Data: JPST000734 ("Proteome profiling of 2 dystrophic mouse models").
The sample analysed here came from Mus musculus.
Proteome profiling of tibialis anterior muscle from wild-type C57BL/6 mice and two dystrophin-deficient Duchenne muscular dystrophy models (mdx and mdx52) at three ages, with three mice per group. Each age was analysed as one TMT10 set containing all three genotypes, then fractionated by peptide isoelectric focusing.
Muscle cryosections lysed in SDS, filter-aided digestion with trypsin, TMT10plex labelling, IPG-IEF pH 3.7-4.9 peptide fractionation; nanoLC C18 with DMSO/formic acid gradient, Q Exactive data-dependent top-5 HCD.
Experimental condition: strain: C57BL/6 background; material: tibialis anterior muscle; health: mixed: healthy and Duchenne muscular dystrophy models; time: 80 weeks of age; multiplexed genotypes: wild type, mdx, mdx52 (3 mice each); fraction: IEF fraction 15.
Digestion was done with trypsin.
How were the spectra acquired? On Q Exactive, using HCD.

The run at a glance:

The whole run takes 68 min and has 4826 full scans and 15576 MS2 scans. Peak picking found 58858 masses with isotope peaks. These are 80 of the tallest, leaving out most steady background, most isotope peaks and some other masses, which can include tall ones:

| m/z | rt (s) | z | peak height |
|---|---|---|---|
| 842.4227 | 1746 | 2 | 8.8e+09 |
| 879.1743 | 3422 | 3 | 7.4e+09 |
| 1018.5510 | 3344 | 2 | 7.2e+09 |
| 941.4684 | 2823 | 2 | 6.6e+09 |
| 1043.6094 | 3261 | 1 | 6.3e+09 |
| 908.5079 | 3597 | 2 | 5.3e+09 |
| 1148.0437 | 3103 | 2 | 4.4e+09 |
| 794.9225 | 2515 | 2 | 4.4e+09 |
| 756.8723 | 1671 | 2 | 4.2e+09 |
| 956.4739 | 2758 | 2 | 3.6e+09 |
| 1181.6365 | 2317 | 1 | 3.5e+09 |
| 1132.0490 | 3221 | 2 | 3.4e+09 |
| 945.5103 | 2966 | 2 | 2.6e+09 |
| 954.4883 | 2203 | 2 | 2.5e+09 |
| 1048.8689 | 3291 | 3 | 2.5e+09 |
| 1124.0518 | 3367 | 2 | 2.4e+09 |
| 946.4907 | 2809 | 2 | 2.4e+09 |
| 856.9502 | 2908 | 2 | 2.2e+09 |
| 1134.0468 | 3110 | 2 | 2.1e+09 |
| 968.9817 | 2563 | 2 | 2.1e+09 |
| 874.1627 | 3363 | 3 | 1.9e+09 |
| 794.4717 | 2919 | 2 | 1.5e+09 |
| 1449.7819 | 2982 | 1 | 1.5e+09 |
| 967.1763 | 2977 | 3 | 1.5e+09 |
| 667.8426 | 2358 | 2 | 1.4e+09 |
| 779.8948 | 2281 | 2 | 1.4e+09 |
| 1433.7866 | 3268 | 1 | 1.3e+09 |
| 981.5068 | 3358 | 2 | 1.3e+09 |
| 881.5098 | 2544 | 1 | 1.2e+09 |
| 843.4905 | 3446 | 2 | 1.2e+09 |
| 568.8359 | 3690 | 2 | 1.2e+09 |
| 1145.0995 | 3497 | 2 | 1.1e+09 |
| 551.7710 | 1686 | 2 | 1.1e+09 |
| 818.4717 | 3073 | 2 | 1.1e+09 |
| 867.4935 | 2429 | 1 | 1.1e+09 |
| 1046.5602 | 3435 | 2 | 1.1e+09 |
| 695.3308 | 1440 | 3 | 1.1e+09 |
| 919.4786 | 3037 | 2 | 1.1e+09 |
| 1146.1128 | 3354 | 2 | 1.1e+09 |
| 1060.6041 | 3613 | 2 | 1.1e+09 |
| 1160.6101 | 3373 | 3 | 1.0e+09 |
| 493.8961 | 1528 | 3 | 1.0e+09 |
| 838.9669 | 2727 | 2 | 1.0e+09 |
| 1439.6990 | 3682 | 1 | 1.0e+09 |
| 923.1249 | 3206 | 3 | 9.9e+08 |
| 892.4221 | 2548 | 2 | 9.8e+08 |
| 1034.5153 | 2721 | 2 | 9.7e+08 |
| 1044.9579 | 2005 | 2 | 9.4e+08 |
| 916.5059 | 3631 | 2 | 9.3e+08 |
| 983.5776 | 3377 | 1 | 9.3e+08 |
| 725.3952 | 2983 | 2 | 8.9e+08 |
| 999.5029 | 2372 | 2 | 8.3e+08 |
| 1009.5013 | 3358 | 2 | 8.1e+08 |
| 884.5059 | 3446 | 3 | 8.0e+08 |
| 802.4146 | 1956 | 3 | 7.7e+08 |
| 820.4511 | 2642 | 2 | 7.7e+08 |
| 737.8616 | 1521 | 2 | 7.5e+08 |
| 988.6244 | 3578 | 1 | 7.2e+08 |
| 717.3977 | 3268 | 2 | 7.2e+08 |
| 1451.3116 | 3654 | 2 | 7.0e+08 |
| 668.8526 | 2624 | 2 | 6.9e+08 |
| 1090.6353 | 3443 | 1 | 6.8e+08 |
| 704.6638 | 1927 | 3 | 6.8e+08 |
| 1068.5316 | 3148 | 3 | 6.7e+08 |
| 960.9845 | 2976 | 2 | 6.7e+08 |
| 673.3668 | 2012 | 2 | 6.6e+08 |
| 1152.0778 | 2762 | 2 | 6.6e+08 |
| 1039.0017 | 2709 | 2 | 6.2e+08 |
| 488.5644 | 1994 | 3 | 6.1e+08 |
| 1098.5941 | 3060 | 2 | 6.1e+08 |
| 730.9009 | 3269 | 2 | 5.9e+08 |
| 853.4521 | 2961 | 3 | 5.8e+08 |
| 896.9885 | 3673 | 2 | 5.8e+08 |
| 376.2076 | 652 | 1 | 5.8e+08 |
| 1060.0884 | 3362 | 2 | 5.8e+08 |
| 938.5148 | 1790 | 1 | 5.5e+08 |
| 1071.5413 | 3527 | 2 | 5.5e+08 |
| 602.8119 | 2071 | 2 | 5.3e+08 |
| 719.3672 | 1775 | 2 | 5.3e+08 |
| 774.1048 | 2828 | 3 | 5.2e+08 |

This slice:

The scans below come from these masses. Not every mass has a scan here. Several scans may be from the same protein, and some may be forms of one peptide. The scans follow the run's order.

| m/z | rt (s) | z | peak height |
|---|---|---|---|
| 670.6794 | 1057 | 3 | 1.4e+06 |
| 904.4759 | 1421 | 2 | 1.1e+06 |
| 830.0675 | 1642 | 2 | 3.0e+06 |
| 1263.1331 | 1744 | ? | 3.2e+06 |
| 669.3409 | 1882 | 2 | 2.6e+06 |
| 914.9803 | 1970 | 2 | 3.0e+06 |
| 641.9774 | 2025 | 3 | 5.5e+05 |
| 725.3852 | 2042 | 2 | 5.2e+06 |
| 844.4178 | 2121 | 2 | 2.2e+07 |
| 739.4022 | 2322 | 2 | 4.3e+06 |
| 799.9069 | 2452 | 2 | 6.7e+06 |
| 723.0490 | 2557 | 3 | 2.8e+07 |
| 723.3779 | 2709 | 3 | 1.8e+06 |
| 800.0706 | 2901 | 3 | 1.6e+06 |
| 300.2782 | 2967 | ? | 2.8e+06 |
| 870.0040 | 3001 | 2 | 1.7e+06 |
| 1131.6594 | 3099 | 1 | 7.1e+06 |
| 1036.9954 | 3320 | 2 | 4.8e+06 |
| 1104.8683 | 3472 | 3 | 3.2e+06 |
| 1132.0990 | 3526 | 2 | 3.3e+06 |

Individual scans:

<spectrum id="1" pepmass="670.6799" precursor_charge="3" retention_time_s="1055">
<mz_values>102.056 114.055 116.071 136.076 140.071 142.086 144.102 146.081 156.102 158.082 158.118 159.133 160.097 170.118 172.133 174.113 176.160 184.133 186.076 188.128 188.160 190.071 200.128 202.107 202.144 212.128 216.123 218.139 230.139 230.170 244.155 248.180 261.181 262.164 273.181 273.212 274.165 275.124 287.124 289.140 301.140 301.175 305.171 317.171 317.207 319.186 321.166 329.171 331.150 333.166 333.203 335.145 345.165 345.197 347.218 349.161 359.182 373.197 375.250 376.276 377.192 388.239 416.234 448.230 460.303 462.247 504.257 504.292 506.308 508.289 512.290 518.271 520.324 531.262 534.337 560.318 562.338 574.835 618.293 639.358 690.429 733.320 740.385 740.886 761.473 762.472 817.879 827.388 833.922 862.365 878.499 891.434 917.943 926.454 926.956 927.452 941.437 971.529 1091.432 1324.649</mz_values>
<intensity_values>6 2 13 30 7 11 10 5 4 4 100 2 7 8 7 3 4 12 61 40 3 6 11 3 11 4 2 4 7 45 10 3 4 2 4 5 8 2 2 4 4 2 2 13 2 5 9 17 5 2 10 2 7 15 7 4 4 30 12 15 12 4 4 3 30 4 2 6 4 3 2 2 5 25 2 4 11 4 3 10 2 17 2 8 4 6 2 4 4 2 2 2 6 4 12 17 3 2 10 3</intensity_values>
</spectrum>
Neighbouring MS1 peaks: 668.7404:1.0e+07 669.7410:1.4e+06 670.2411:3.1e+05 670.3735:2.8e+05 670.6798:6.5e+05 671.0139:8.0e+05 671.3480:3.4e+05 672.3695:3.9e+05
Ranked matches:
- [+229.1629]-DADSDENDK[+229.1629]GEK[+229.1629] - 0.99
Protein: Pumilio homolog 1 (Pum1, Q80U78)
Matched peaks:
230.170: cleaved tag
460.303: y4++
531.262: b3
733.320: b5
345.197: b1
376.276: y1
562.338: y3
639.358: y7++
244.155: y2-H2O++
1091.432: b8
102.056: E immonium
388.239: a2
574.835: y6++
416.234: b2
618.293: b4
740.385: y9++
817.879: b11++
862.365: b6

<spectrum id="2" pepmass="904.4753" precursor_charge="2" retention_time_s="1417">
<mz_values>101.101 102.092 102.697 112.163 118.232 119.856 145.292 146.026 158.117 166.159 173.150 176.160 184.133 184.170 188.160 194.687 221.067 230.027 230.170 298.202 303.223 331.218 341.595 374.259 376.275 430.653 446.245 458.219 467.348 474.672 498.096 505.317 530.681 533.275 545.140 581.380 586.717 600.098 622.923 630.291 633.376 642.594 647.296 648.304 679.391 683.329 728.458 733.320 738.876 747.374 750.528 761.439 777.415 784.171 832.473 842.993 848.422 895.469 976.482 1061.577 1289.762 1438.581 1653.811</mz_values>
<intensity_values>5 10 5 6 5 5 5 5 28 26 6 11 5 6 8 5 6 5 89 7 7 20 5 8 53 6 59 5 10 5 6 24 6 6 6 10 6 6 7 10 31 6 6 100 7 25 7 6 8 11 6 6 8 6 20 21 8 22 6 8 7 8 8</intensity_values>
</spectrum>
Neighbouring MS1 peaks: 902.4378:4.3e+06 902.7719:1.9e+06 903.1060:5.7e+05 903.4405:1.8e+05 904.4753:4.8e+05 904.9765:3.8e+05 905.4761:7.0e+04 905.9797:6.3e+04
Ranked matches:
- [+229.1629]-TDSDVTQAQQEK[+229.1629] - 0.99
Protein: Protein angel homolog 2 (Angel2, Q8K1C0)
Matched peaks:
648.304: b4
230.170: cleaved tag
446.245: b2
376.275: y1
633.376: y3
505.317: y2
895.469: parent-H2O++
331.218: b1
832.473: y5
747.374: b5
630.291: b4-H2O
1061.577: y7
848.422: b6
303.223: a1
761.439: y4
976.482: b7
533.275: b3

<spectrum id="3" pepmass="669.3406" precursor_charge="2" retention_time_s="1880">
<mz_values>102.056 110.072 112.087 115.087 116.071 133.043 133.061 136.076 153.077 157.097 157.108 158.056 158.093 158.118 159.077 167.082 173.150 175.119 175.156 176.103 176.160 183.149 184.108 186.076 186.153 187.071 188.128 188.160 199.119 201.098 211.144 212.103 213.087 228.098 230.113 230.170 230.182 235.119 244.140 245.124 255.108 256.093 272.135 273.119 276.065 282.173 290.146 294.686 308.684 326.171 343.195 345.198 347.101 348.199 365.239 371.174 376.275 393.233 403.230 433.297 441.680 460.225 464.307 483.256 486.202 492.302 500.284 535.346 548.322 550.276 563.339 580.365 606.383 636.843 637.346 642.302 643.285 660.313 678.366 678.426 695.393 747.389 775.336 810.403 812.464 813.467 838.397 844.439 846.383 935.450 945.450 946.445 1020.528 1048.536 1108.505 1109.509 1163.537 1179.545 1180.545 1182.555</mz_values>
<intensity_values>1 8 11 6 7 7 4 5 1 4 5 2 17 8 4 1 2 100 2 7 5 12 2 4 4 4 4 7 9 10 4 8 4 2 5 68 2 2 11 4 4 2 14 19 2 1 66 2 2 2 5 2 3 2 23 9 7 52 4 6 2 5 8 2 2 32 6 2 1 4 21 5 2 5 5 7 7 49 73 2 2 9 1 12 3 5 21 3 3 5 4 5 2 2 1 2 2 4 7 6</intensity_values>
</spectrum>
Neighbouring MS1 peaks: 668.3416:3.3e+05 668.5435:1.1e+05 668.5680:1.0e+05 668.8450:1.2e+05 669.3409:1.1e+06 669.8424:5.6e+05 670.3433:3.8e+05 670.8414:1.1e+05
Ranked matches:
- [+229.1629]-YVADC[+57.0215]PIN[+0.9840]R - 0.99
Protein: Nebulin (Neb, A0A571BF58)
Matched peaks:
175.119: y1
678.366: b4
230.170: cleaved tag
290.146: y2
393.233: b1
660.313: y5
492.302: b2
365.239: a1
838.397: b5
563.339: b3
273.119: y2-NH3
158.093: y1-NH3
272.135: y2-H2O
183.149: int PI-CO
810.403: a5
112.087: R-NH3 immonium
371.174: int C[+57.0215]PI
464.307: a2
133.043: C(cam) immonium
643.285: y5-NH3
500.284: y4
935.450: b6
946.445: y8 13C
136.076: Y immonium
157.108: y1-H2O
945.450: y8
211.144: int PI
187.071: int AD
159.077: int AD-CO
403.230: y3
347.101: int ADC[+57.0215]
846.383: y7
483.256: y4-NH3
276.065: int DC[+57.0215]
326.171: int PIN[+0.9840]
1048.536: b7
535.346: a3
486.202: int DC[+57.0215]PI
775.336: y6

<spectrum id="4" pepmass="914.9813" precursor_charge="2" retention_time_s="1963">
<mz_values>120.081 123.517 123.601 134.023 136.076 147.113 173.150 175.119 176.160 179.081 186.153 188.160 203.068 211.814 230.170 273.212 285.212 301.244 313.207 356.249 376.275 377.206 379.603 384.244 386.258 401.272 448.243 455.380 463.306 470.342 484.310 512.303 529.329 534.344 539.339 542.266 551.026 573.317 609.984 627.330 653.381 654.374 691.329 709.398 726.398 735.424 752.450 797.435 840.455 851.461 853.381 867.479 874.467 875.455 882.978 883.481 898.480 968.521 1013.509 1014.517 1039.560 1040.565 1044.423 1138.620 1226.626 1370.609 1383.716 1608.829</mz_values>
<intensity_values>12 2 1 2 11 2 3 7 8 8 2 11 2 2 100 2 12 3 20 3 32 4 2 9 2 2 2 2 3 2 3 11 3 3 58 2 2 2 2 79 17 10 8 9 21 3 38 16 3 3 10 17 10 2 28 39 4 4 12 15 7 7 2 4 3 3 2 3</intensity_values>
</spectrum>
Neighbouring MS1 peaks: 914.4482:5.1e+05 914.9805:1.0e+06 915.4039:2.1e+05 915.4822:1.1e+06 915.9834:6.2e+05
Ranked matches:
- [+229.1629]-M[+15.9949]AQDVATN[+0.9840]VNYK[+229.1629] - 0.98
Protein: Nebulin (Neb, A0A571BF58)
Matched peaks:
230.170: cleaved tag
627.330: y9++
539.339: y2
883.481: parent-CH4SO++ 13C
752.450: y4
376.275: y1
882.978: parent-CH4SO++
726.398: b5-CH4SO
653.381: y3
867.479: y5
797.435: b6-CH4SO
1014.517: b8-CH4SO 13C
1013.509: b8-CH4SO
136.076: Y immonium
512.303: b3-CH4SO
384.244: b2-CH4SO
691.329: b4
1040.565: y7 13C
1039.560: y7
377.206: b1
898.480: b7-CH4SO
968.521: y6
1138.620: y8
1226.626: b10-CH4SO
735.424: y4-NH3
448.243: b2

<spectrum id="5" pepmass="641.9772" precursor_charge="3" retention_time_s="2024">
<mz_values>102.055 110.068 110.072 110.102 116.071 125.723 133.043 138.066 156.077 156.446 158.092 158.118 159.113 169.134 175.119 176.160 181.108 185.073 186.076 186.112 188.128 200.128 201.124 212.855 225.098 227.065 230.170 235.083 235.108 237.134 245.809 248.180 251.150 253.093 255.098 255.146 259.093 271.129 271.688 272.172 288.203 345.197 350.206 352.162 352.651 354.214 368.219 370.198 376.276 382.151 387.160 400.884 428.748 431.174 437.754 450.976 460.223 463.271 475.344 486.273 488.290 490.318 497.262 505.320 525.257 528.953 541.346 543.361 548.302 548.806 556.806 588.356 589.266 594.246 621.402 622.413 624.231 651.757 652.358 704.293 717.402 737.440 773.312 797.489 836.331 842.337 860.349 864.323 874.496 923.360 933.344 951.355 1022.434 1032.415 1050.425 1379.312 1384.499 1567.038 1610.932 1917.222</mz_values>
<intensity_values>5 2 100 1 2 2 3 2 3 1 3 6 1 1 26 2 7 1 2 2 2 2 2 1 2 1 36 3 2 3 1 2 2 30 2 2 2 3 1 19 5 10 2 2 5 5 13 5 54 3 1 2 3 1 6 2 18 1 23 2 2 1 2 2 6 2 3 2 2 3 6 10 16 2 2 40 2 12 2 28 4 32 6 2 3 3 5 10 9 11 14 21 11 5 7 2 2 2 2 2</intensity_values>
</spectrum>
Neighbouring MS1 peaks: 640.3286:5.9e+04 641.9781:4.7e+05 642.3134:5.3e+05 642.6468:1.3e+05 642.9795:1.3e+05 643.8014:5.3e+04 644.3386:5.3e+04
Ranked matches:
- [+229.1629]-DDEDC[+57.0215]SVHDFVK[+229.1629] - 0.99
Protein: A-kinase anchor protein 6 (Akap6, Q2VEB4)
Matched peaks:
110.072: H immonium
376.276: y1
622.413: y3
230.170: cleaved tag
737.440: y4
253.093: int HD
704.293: b4
475.344: y2
951.355: b6
460.223: b2
589.266: b3
933.344: b6-H2O
651.757: b9++
1022.434: a7
923.360: a6
864.323: b5
345.197: b1
874.496: y5
1050.425: b7
437.754: y5++
1032.415: b7-H2O
102.055: E immonium
237.134: int VH
836.331: a5
133.043: C(cam) immonium
428.748: y5-H2O++
352.162: int VHD
225.098: int HD-CO
594.246: b8++

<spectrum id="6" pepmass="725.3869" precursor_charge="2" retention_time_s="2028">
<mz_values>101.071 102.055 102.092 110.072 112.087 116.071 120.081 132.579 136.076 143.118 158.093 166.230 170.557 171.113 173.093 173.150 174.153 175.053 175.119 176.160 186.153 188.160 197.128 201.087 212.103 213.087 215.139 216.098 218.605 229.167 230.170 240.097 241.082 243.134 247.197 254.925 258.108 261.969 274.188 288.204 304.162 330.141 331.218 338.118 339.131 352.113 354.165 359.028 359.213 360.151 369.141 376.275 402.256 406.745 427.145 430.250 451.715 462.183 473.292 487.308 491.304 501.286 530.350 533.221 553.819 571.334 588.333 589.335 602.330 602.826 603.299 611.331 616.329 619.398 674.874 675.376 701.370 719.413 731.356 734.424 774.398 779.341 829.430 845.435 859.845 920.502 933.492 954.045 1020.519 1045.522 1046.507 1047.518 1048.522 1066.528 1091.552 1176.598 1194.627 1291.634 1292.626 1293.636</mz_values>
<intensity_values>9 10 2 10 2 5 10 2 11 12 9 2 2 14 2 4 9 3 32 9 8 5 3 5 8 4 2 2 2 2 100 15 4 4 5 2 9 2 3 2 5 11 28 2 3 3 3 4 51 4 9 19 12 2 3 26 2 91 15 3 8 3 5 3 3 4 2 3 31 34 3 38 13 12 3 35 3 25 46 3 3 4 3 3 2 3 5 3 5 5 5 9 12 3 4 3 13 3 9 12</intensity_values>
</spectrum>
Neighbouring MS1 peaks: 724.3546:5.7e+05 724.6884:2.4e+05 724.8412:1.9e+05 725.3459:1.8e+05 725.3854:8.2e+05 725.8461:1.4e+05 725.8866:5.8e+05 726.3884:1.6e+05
Ranked matches:
- [+229.1629]-EAWDK[+100.0160]DK[+229.1629] - 0.90
Protein: Nebulin (Neb, A0A571BF58)
Matched peaks:
230.170: cleaved tag
359.213: b1
731.356: b4
331.218: a1
430.250: b2
719.413: y3
376.275: y1
473.292: y2-H2O
616.329: b3
402.256: a2
102.055: E immonium
491.304: y2
1020.519: y5
1091.552: y6
588.333: a3

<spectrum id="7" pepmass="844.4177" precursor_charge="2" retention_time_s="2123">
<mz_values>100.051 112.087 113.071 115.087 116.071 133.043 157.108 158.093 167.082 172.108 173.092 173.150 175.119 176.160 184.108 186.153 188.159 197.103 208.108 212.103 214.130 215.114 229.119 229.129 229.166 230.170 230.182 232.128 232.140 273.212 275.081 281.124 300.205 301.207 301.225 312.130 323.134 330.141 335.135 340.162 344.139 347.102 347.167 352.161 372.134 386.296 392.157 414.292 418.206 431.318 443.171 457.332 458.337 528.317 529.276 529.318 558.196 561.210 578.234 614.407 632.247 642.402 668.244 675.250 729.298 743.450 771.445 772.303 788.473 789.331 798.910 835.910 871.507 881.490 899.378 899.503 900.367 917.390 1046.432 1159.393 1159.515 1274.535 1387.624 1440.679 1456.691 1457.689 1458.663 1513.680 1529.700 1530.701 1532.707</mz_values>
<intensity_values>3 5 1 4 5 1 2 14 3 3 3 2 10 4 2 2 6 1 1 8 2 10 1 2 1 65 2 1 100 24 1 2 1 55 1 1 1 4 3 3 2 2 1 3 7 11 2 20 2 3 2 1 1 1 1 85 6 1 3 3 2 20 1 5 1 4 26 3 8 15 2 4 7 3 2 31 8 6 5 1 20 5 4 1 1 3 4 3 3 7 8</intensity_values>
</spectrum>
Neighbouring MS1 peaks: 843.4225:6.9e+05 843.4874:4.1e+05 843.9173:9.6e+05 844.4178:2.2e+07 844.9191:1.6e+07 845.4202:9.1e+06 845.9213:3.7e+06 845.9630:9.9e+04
Ranked matches:
- [+229.1629]-AIDLEQPNC[+57.0215]ADGR - 0.99
Protein: Integrin alpha-7 (Itga7, Q61738)
Matched peaks:
232.140: y2
529.318: b3
230.170: cleaved tag
301.207: b1
899.503: b6
771.445: b5
273.212: a1
1159.515: y10
414.292: b2
642.402: b4
789.331: y7
158.093: y1-NH3
386.296: a2
215.114: y2-NH3
175.119: y1
212.103: int PN
900.367: y8-NH3
372.134: int PNC[+57.0215]
871.507: a6
917.390: y8
558.196: int PNC[+57.0215]AD
112.087: R-NH3 immonium
1274.535: y11
1046.432: y9
675.250: y6-NH3
743.450: a5
835.910: parent-NH3++
330.141: y3-NH3
1387.624: y12
772.303: y7-NH3
614.407: a4
578.234: y5
881.490: b6-H2O
340.162: int QPN
899.378: y8-H2O
347.102: int C[+57.0215]AD
418.206: y4
443.171: int PNC[+57.0215]A
184.108: int PN-CO
157.108: y1-H2O
214.130: y2-H2O
347.167: y3
1456.691: b11
229.119: int ID
133.043: C(cam) immonium
561.210: y5-NH3
275.081: int NC[+57.0215]

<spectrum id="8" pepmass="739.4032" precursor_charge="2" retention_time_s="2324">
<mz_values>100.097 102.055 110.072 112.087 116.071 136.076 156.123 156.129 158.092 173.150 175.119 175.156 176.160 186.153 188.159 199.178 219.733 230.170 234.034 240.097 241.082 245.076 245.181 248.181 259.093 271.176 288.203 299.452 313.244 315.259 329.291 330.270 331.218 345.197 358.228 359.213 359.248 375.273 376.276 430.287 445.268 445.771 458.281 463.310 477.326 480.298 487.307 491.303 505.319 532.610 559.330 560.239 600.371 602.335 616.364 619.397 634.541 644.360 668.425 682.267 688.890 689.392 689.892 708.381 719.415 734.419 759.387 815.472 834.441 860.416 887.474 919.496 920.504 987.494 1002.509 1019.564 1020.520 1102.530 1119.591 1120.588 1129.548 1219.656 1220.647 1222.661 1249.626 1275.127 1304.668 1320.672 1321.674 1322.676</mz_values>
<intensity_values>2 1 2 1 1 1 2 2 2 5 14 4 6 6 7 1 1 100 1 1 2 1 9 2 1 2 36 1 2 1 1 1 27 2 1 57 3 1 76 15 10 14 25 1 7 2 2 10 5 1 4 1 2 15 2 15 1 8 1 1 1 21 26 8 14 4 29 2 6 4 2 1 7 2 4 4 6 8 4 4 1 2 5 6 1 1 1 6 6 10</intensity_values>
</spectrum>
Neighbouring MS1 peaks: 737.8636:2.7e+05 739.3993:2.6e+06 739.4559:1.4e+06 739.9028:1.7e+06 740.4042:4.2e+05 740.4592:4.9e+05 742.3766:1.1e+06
Ranked matches:
- [+229.1629]-EVWDK[+100.0160]DK[+229.1629] - 0.90
Protein: Nebulin (Neb, A0A571BF58)
Matched peaks:
230.170: cleaved tag
376.276: y1
359.213: b1
759.387: b4
331.218: a1
458.281: b2
430.287: a2
719.415: y3
491.303: y2
644.360: b3
1102.530: b6
834.441: y4
1020.520: y5
1002.509: y5-H2O
1120.588: y6 13C
1119.591: y6
359.248: y1-NH3
616.364: a3
987.494: b5
102.055: E immonium

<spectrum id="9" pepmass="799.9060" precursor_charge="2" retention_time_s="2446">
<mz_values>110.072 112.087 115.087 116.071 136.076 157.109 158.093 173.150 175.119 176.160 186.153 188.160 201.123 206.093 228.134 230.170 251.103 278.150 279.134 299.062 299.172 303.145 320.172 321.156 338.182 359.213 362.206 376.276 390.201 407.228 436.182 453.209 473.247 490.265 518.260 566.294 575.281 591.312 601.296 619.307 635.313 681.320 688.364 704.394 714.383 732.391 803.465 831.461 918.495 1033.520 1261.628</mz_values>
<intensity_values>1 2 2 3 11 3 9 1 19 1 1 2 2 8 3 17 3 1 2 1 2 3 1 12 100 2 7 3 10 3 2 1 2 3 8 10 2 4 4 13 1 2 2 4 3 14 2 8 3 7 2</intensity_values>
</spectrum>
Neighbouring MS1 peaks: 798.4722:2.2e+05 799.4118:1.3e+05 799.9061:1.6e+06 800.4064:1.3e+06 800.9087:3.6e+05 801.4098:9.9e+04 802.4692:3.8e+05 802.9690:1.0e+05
Ranked matches:
- [+229.1629]-C[+57.0215]QTLVSDIDYR - 0.99
Protein: Nebulin (Neb, A0A571BF58)
Matched peaks:
338.182: y2
175.119: y1
230.170: cleaved tag
732.391: b4
619.307: b3
321.156: y2-NH3
136.076: Y immonium
566.294: y4
390.201: b1
158.093: y1-NH3
518.260: b2
831.461: b5
362.206: a1
1033.520: b7
704.394: a4
591.312: a3
601.296: b3-H2O
714.383: b4-H2O
918.495: b6
490.265: a2
157.109: y1-H2O
112.087: R-NH3 immonium
1261.628: b9
803.465: a5
681.320: y5
436.182: y3-NH3
320.172: y2-H2O
453.209: y3

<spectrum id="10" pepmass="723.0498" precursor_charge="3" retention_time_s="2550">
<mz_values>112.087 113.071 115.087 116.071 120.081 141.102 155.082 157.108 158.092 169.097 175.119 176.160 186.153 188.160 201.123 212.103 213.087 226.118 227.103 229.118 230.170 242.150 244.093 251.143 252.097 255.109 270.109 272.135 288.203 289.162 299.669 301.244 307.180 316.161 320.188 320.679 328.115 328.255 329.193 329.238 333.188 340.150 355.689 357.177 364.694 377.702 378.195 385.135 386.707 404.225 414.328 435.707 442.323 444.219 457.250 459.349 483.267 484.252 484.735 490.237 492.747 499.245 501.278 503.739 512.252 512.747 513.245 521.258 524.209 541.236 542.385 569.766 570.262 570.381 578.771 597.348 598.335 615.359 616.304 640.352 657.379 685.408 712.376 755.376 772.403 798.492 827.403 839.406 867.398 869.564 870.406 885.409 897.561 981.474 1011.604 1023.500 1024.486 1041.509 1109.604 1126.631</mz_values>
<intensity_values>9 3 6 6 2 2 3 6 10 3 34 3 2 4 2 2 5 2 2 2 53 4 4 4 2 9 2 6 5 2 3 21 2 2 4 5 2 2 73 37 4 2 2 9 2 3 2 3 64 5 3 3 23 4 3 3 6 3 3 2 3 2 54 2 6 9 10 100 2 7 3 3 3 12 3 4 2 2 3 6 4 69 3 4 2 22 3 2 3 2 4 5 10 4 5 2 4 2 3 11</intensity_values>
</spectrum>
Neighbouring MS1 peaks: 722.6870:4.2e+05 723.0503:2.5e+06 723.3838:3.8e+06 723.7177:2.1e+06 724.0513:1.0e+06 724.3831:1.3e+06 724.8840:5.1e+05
Ranked matches:
- [+229.1629]-VLQDLVNDGPDDRPAGTR - 0.99
Protein: PDZ and LIM domain protein 3 (Pdlim3, O70209)
Matched peaks:
521.258: y10++
329.193: y6++
685.408: b4
386.707: y7++
501.278: y5
230.170: cleaved tag
329.238: b1
175.119: y1
442.323: b2
798.492: b5
301.244: a1
570.381: b3
1126.631: b8
158.092: y1-NH3
897.561: b6
513.245: y10-NH3++ 13C
112.087: R-NH3 immonium
512.747: y10-NH3++
357.177: int LQD
640.352: y6-NH3
272.135: int DR
512.252: y10-H2O++
483.267: y5-H2O
157.108: y1-H2O
320.679: y6-NH3++
213.087: int PD
1011.604: b7
404.225: y4
444.219: y8++
251.143: y5++
657.379: y6
244.093: int QD
1024.486: y10-NH3
870.406: y8-NH3
333.188: y3
755.376: y7-NH3
242.150: int LQ
320.188: y6-H2O++
155.082: int GP
385.135: int DGPD
492.747: y9++
484.252: y5-NH3
435.707: y8-NH3++
542.385: a3
377.702: y7-H2O++
570.262: y11-NH3++
578.771: y11++
169.097: int PA
1109.604: b8-NH3
414.328: a2
569.766: y11-H2O++
270.109: int DGP
1041.509: y10
226.118: int PAG
229.118: int DL
378.195: y7-NH3++
869.564: a6
1023.500: y10-H2O
201.123: int DL-CO
316.161: y3-NH3
141.102: int PA-CO
772.403: y7
328.115: int PDD

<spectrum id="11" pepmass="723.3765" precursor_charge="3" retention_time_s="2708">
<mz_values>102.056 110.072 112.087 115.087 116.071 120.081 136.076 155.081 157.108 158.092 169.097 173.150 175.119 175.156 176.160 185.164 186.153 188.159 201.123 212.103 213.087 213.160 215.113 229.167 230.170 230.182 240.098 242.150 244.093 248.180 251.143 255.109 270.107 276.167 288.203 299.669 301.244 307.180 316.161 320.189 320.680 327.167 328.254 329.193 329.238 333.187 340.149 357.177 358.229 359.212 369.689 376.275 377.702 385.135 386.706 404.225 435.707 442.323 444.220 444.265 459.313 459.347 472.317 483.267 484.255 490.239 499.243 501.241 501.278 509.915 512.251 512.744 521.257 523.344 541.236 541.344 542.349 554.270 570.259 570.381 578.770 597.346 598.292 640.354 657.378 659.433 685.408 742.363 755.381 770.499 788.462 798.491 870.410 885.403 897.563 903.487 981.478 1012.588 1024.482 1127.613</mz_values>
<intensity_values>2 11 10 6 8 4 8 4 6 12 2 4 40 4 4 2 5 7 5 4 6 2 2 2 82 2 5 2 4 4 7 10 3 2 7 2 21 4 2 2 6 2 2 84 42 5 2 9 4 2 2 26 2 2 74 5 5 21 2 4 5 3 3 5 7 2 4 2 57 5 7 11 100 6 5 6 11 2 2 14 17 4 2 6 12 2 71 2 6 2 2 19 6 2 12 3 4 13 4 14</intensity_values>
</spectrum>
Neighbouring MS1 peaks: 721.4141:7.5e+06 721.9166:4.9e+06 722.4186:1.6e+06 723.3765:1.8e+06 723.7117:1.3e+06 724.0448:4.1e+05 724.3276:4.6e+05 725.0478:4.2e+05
Against scan 10, the neutral mass is about 0.98 Da heavier. Recurring here: scan 10's y5, y5++, y6, y6++, y7++, y8++, y10++ and y11++. Moved by the same mass: that scan's b7 to 1012.588, b8 to 1127.613.
Ranked matches:
- [+229.1629]-VLQDLVN[+0.9840]DGPDDRPAGTR - 0.99
Protein: PDZ and LIM domain protein 3 (Pdlim3, O70209)
Matched peaks:
521.257: y10++
329.193: y6++
230.170: cleaved tag
386.706: y7++
685.408: b4
501.278: y5
329.238: b1
175.119: y1
442.323: b2
301.244: a1
798.491: b5
578.770: y11++
1127.613: b8
570.381: b3
1012.588: b7
657.378: y6
158.092: y1-NH3
897.563: b6
512.744: y10-NH3++
112.087: R-NH3 immonium
357.177: int LQD
512.251: y10-H2O++
251.143: y5++
484.255: y5-NH3
755.381: y7-NH3
870.410: y8-NH3
320.680: y6-NH3++
213.087: int PD
157.108: y1-H2O
640.354: y6-NH3
404.225: y4
483.267: y5-H2O
435.707: y8-NH3++
333.187: y3
155.081: int GP
1024.482: y10-NH3
244.093: int QD
270.107: int DGP
385.135: int N[+0.9840]DGP
242.150: int LQ
742.363: y14++
377.702: y7-H2O++
316.161: y3-NH3
169.097: int PA
444.220: y8++
770.499: a5
185.164: int LV-CO
213.160: int LV
327.167: int PAGT
570.259: y11-NH3++
276.167: y2
320.189: y6-H2O++

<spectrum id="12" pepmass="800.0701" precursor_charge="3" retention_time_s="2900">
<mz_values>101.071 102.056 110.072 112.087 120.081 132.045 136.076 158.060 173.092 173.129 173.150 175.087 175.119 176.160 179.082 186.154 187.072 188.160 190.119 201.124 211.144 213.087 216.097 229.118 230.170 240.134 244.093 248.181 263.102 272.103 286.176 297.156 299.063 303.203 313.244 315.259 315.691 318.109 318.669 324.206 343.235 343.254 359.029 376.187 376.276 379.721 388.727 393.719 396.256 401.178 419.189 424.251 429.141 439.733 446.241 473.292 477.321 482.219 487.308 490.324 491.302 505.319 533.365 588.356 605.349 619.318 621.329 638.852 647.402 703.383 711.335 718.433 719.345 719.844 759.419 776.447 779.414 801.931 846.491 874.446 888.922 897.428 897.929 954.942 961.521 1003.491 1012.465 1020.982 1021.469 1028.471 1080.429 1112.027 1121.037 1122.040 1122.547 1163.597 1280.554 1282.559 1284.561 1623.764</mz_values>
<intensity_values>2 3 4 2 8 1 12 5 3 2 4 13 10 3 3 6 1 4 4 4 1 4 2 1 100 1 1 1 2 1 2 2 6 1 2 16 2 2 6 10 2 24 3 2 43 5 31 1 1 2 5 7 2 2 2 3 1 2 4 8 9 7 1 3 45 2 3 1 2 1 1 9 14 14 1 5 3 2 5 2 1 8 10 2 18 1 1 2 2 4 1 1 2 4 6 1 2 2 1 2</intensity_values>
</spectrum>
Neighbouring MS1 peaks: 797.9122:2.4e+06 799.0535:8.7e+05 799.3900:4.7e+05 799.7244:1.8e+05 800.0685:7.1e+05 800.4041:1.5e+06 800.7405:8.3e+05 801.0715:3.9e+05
Ranked matches:
- [+229.1629]-IFDLQDW[+15.9949]SQEDERDK[+229.1629] - 0.90
Protein: Succinate--CoA ligase [ADP-forming] subunit beta, mitochondrial (Sucla2, Q9Z2I9)
Matched peaks:
230.170: cleaved tag
605.349: b3
376.276: y1
388.727: y4++
343.254: b1
961.521: b6
315.259: a1
719.844: y9++ 13C
719.345: y9++
897.929: y12++ 13C
324.206: y3++
491.302: y2
718.433: b4
897.428: y12++
120.081: F immonium
490.324: b2
776.447: y4
379.721: y4-H2O++
846.491: b5
1028.471: y14++
201.124: int DL-CO
473.292: y2-H2O
102.056: E immonium
647.402: y3
101.071: Q immonium
376.187: int FDL
263.102: int FD
446.241: y5++
954.942: y13++
112.087: R-NH3 immonium
401.178: int DER
318.109: int DW[+15.9949]
874.446: y5-NH3
315.691: y3-NH3++
216.097: int SQ
244.093: int QD
759.419: y4-NH3
888.922: y12-NH3++
229.118: int DL
1163.597: b7
1003.491: y6-NH3

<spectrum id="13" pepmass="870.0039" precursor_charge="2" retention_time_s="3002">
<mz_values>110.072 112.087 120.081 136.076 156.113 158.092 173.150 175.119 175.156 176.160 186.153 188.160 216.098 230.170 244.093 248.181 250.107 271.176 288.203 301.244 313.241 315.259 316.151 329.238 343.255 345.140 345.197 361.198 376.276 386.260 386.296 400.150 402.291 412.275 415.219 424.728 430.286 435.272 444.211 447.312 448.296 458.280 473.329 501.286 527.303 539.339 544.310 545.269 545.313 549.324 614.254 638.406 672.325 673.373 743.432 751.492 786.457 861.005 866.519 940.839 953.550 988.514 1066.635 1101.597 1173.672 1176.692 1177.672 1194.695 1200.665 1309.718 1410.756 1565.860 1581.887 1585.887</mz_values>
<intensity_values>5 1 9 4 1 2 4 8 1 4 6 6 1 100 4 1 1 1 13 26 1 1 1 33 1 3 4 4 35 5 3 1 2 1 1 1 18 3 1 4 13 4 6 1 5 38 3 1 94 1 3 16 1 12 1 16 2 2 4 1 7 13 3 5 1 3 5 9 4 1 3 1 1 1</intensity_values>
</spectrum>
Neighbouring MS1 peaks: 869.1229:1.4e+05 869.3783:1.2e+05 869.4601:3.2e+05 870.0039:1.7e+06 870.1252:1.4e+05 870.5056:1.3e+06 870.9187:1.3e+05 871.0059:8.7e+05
Ranked matches:
- [+229.1629]-VTDQISDIVYK[+229.1629] - 0.99
Protein: Nebulin (Neb, A0A571BF58)
Matched peaks:
230.170: cleaved tag
545.313: b3
539.339: y2
376.276: y1
329.238: b1
301.244: a1
430.286: b2
638.406: y3
751.492: y4
988.514: b7
673.373: b4
1194.695: y8
953.550: y6
1177.672: y8-NH3
527.303: b3-H2O
1101.597: b8
136.076: Y immonium
866.519: y5
1200.665: b9
244.093: int DQ
1066.635: y7
1410.756: y10
345.140: int TDQ
1176.692: y8-H2O
861.005: parent-H2O++
402.291: a2
786.457: b5
1309.718: y9
316.151: int ISD
412.275: b2-H2O
444.211: int DQIS
415.219: int SDIV
216.098: int DQ-CO

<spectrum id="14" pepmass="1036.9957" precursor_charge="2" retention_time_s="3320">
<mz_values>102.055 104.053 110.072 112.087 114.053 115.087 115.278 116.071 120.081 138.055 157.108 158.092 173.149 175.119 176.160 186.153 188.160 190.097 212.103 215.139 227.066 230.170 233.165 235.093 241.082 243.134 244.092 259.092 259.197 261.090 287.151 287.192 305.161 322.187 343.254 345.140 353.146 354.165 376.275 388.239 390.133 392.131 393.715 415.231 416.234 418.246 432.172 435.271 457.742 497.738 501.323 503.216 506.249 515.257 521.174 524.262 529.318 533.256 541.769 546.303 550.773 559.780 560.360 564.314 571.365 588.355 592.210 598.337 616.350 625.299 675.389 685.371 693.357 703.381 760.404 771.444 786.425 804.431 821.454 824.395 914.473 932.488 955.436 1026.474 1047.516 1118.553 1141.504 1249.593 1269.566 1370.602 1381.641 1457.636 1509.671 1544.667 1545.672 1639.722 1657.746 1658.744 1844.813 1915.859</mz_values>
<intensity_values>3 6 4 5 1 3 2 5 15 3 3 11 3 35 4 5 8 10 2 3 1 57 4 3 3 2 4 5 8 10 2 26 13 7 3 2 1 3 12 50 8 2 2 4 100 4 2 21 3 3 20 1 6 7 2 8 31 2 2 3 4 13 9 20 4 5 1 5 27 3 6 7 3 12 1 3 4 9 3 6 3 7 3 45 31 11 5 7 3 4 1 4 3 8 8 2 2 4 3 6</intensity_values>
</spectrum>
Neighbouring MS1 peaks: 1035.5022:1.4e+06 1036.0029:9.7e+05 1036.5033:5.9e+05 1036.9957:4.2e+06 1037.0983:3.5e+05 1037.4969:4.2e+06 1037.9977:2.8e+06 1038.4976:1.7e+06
Ranked matches:
- [+229.1629]-GEISSTQDAMMEEIFR - 0.99
Protein: Bleomycin hydrolase (Blmh, Q8R016)
Matched peaks:
416.234: b2
230.170: cleaved tag
388.239: a2
1026.474: y8
175.119: y1
1047.516: b8
529.318: b3
616.350: b4
287.192: b1
435.271: y3
564.314: y4
501.323: a3
120.081: F immonium
305.161: y2-NH3
703.381: b5
1118.553: b9
158.092: y1-NH3
261.090: int ME
804.431: b6
259.197: a1
1545.672: y13 13C
390.133: int MEE
1544.667: y13
685.371: b5-H2O
322.187: y2
932.488: b7
1249.593: b10
675.389: a5
104.053: M immonium
824.395: y6
112.087: R-NH3 immonium
588.355: a4
259.092: int EE
598.337: b4-H2O
1141.504: y9
244.092: int QD
418.246: y3-NH3
786.425: b6-H2O
1370.602: y11
1457.636: y12
1658.744: y14 13C
955.436: y7
1509.671: b12
241.082: int EE-H2O
546.303: y4-H2O
693.357: y5
215.139: int EI-CO
157.108: y1-H2O
102.055: E immonium
914.473: b7-H2O
1269.566: y10
392.131: int MME
432.172: int STQD
345.140: int TQD
521.174: int MMEE
243.134: int EI
1657.746: y14
503.216: int MEEI

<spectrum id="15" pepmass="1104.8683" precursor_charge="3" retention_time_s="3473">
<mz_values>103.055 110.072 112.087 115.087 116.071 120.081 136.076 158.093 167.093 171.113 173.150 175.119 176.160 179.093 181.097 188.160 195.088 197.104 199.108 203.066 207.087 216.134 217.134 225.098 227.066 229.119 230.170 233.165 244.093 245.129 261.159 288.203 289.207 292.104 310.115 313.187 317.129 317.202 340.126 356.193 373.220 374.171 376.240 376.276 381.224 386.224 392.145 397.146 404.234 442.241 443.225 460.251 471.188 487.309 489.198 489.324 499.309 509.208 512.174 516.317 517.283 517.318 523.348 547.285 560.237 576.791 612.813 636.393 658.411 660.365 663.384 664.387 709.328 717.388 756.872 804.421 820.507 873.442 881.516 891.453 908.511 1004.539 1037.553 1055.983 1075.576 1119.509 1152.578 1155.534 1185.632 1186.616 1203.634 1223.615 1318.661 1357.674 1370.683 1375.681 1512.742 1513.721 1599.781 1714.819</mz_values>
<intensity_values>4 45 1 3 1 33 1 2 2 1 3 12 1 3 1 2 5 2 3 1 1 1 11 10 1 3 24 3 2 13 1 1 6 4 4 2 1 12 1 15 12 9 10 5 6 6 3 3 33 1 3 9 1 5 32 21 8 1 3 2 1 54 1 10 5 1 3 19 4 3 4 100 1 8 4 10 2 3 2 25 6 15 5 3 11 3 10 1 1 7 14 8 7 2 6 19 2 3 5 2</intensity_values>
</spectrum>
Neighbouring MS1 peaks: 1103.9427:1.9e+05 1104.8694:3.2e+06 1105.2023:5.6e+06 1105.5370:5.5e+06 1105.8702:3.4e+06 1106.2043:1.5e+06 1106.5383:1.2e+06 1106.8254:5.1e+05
Ranked matches:
- [+229.1629]-SSLFPFEDAFLDDSHGDQALSSGLSSPTR - 0.99
Protein: Cytoplasmic polyadenylation element-binding protein 3 (Cpeb3, Q7TN99)
Matched peaks:
664.387: b4
517.318: b3
110.072: H immonium
404.234: b2
120.081: F immonium
489.198: int PFED
891.453: y9
230.170: cleaved tag
489.324: a3
1375.681: y14
636.393: a4
1004.539: y10
356.193: y3-NH3
1203.634: y12
245.129: int FP
317.202: b1
175.119: y1
373.220: y3
1075.576: y11
217.134: int FP-CO
1152.578: b8
547.285: y5
376.240: a2
804.421: y8
225.098: int SH
460.251: y4
374.171: int PFE
717.388: y7
1223.615: b9
499.309: b3-H2O
1186.616: y12-NH3
1318.661: y13
289.207: a1
386.224: b2-H2O
908.511: b6
1370.683: b10
1599.781: y16
1037.553: b7
560.237: int PFEDA
195.088: int HG
756.872: y15++
310.115: int HGD
233.165: int LF-CO
199.108: int PT
873.442: y9-H2O
443.225: y4-NH3
392.145: int FED
397.146: int DSHG
660.365: y6
1119.509: b18++
229.119: int LD
1512.742: y15
244.093: int DQ
197.104: int SH-CO
167.093: int HG-CO
158.093: y1-NH3
1357.674: y14-H2O
313.187: int QAL
340.126: int DSH
171.113: int GL
261.159: int LF
207.087: int SH-H2O
203.066: int DS
112.087: R-NH3 immonium
1185.632: y12-H2O
181.097: int PT-H2O
442.241: y4-H2O

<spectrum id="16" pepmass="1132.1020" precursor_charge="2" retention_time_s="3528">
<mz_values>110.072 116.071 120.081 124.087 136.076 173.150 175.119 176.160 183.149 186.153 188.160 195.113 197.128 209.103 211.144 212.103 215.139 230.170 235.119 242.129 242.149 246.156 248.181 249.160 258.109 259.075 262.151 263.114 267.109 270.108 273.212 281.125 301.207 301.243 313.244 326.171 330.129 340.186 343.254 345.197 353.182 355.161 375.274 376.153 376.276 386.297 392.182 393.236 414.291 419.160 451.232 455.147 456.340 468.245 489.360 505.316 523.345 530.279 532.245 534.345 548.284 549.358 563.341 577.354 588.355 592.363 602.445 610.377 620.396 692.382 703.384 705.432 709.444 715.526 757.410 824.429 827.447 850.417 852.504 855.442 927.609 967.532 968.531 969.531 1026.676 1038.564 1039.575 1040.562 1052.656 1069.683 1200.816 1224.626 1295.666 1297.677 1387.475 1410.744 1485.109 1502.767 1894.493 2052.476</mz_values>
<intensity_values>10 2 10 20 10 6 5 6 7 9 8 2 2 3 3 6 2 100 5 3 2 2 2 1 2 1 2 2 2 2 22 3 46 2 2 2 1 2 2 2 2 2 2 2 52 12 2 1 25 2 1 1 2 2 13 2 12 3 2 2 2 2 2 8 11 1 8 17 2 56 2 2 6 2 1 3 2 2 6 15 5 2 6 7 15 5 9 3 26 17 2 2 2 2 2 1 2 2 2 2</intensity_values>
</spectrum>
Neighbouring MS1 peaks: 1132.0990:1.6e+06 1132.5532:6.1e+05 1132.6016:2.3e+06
Ranked matches:
- [+229.1629]-AIYDYIAADADE[+14.0157]VSFK[+229.1629] - 0.90
Protein: Nebulin (Neb, A0A571BF58)
Matched peaks:
230.170: cleaved tag
692.382: b4
376.276: y1
301.207: b1
414.291: b2
273.212: a1
610.377: y3
855.442: b5
386.297: a2
523.345: y2
120.081: F immonium
136.076: Y immonium
1039.575: b7
577.354: b3
969.531: b6 13C
968.531: b6
852.504: y5
709.444: y4
1038.564: y7
967.532: y6
1295.666: y10
549.358: a3
392.182: int IYD
827.447: a5
1224.626: y9
258.109: int AAD
330.129: int ADE[+14.0157]
592.363: y3-H2O

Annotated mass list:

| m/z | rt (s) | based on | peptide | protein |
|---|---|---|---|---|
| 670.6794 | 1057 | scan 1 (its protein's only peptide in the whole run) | [+229.1629]-DADSDENDK[+229.1629]GEK[+229.1629] | Pum1 (rests on one peptide) |
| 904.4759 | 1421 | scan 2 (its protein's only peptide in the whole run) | [+229.1629]-TDSDVTQAQQEK[+229.1629] | Angel2 (rests on one peptide) |
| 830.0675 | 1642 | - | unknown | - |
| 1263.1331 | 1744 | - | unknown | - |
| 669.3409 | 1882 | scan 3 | [+229.1629]-YVADC[+57.0215]PIN[+0.9840]R | Neb |
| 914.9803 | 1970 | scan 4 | [+229.1629]-M[+15.9949]AQDVATN[+0.9840]VNYK[+229.1629] | Neb |
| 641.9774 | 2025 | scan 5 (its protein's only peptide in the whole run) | [+229.1629]-DDEDC[+57.0215]SVHDFVK[+229.1629] | Akap6 (rests on one peptide) |
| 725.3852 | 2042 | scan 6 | [+229.1629]-EAWDK[+100.0160]DK[+229.1629] | Neb |
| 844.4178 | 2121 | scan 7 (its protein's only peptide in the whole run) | [+229.1629]-AIDLEQPNC[+57.0215]ADGR | Itga7 (rests on one peptide) |
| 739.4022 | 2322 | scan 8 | [+229.1629]-EVWDK[+100.0160]DK[+229.1629] | Neb |
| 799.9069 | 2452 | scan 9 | [+229.1629]-C[+57.0215]QTLVSDIDYR | Neb |
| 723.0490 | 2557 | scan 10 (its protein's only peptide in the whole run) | [+229.1629]-VLQDLVNDGPDDRPAGTR | Pdlim3 (rests on one peptide) |
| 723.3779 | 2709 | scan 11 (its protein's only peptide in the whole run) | [+229.1629]-VLQDLVN[+0.9840]DGPDDRPAGTR | Pdlim3 (rests on one peptide) |
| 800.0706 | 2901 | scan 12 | [+229.1629]-IFDLQDW[+15.9949]SQEDERDK[+229.1629] | Sucla2 |
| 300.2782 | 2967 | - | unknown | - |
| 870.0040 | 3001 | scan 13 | [+229.1629]-VTDQISDIVYK[+229.1629] | Neb |
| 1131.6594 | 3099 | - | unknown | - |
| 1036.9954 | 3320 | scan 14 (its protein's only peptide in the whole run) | [+229.1629]-GEISSTQDAMMEEIFR | Blmh (rests on one peptide) |
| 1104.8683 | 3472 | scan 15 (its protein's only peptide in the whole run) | [+229.1629]-SSLFPFEDAFLDDSHGDQALSSGLSSPTR | Cpeb3 (rests on one peptide) |
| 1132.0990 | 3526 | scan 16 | [+229.1629]-AIYDYIAADADE[+14.0157]VSFK[+229.1629] | Neb |

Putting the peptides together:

- Scans 3, 4, 6, 8, 9, 13 and 16: 7 peptides of Nebulin (Neb, A0A571BF58). These scans cover residues 1390-1401, 2477-2483, 4664-4670, 4796-4806, 5559-5569, 6108-6116 and 7471-7486 of its 7523 residues.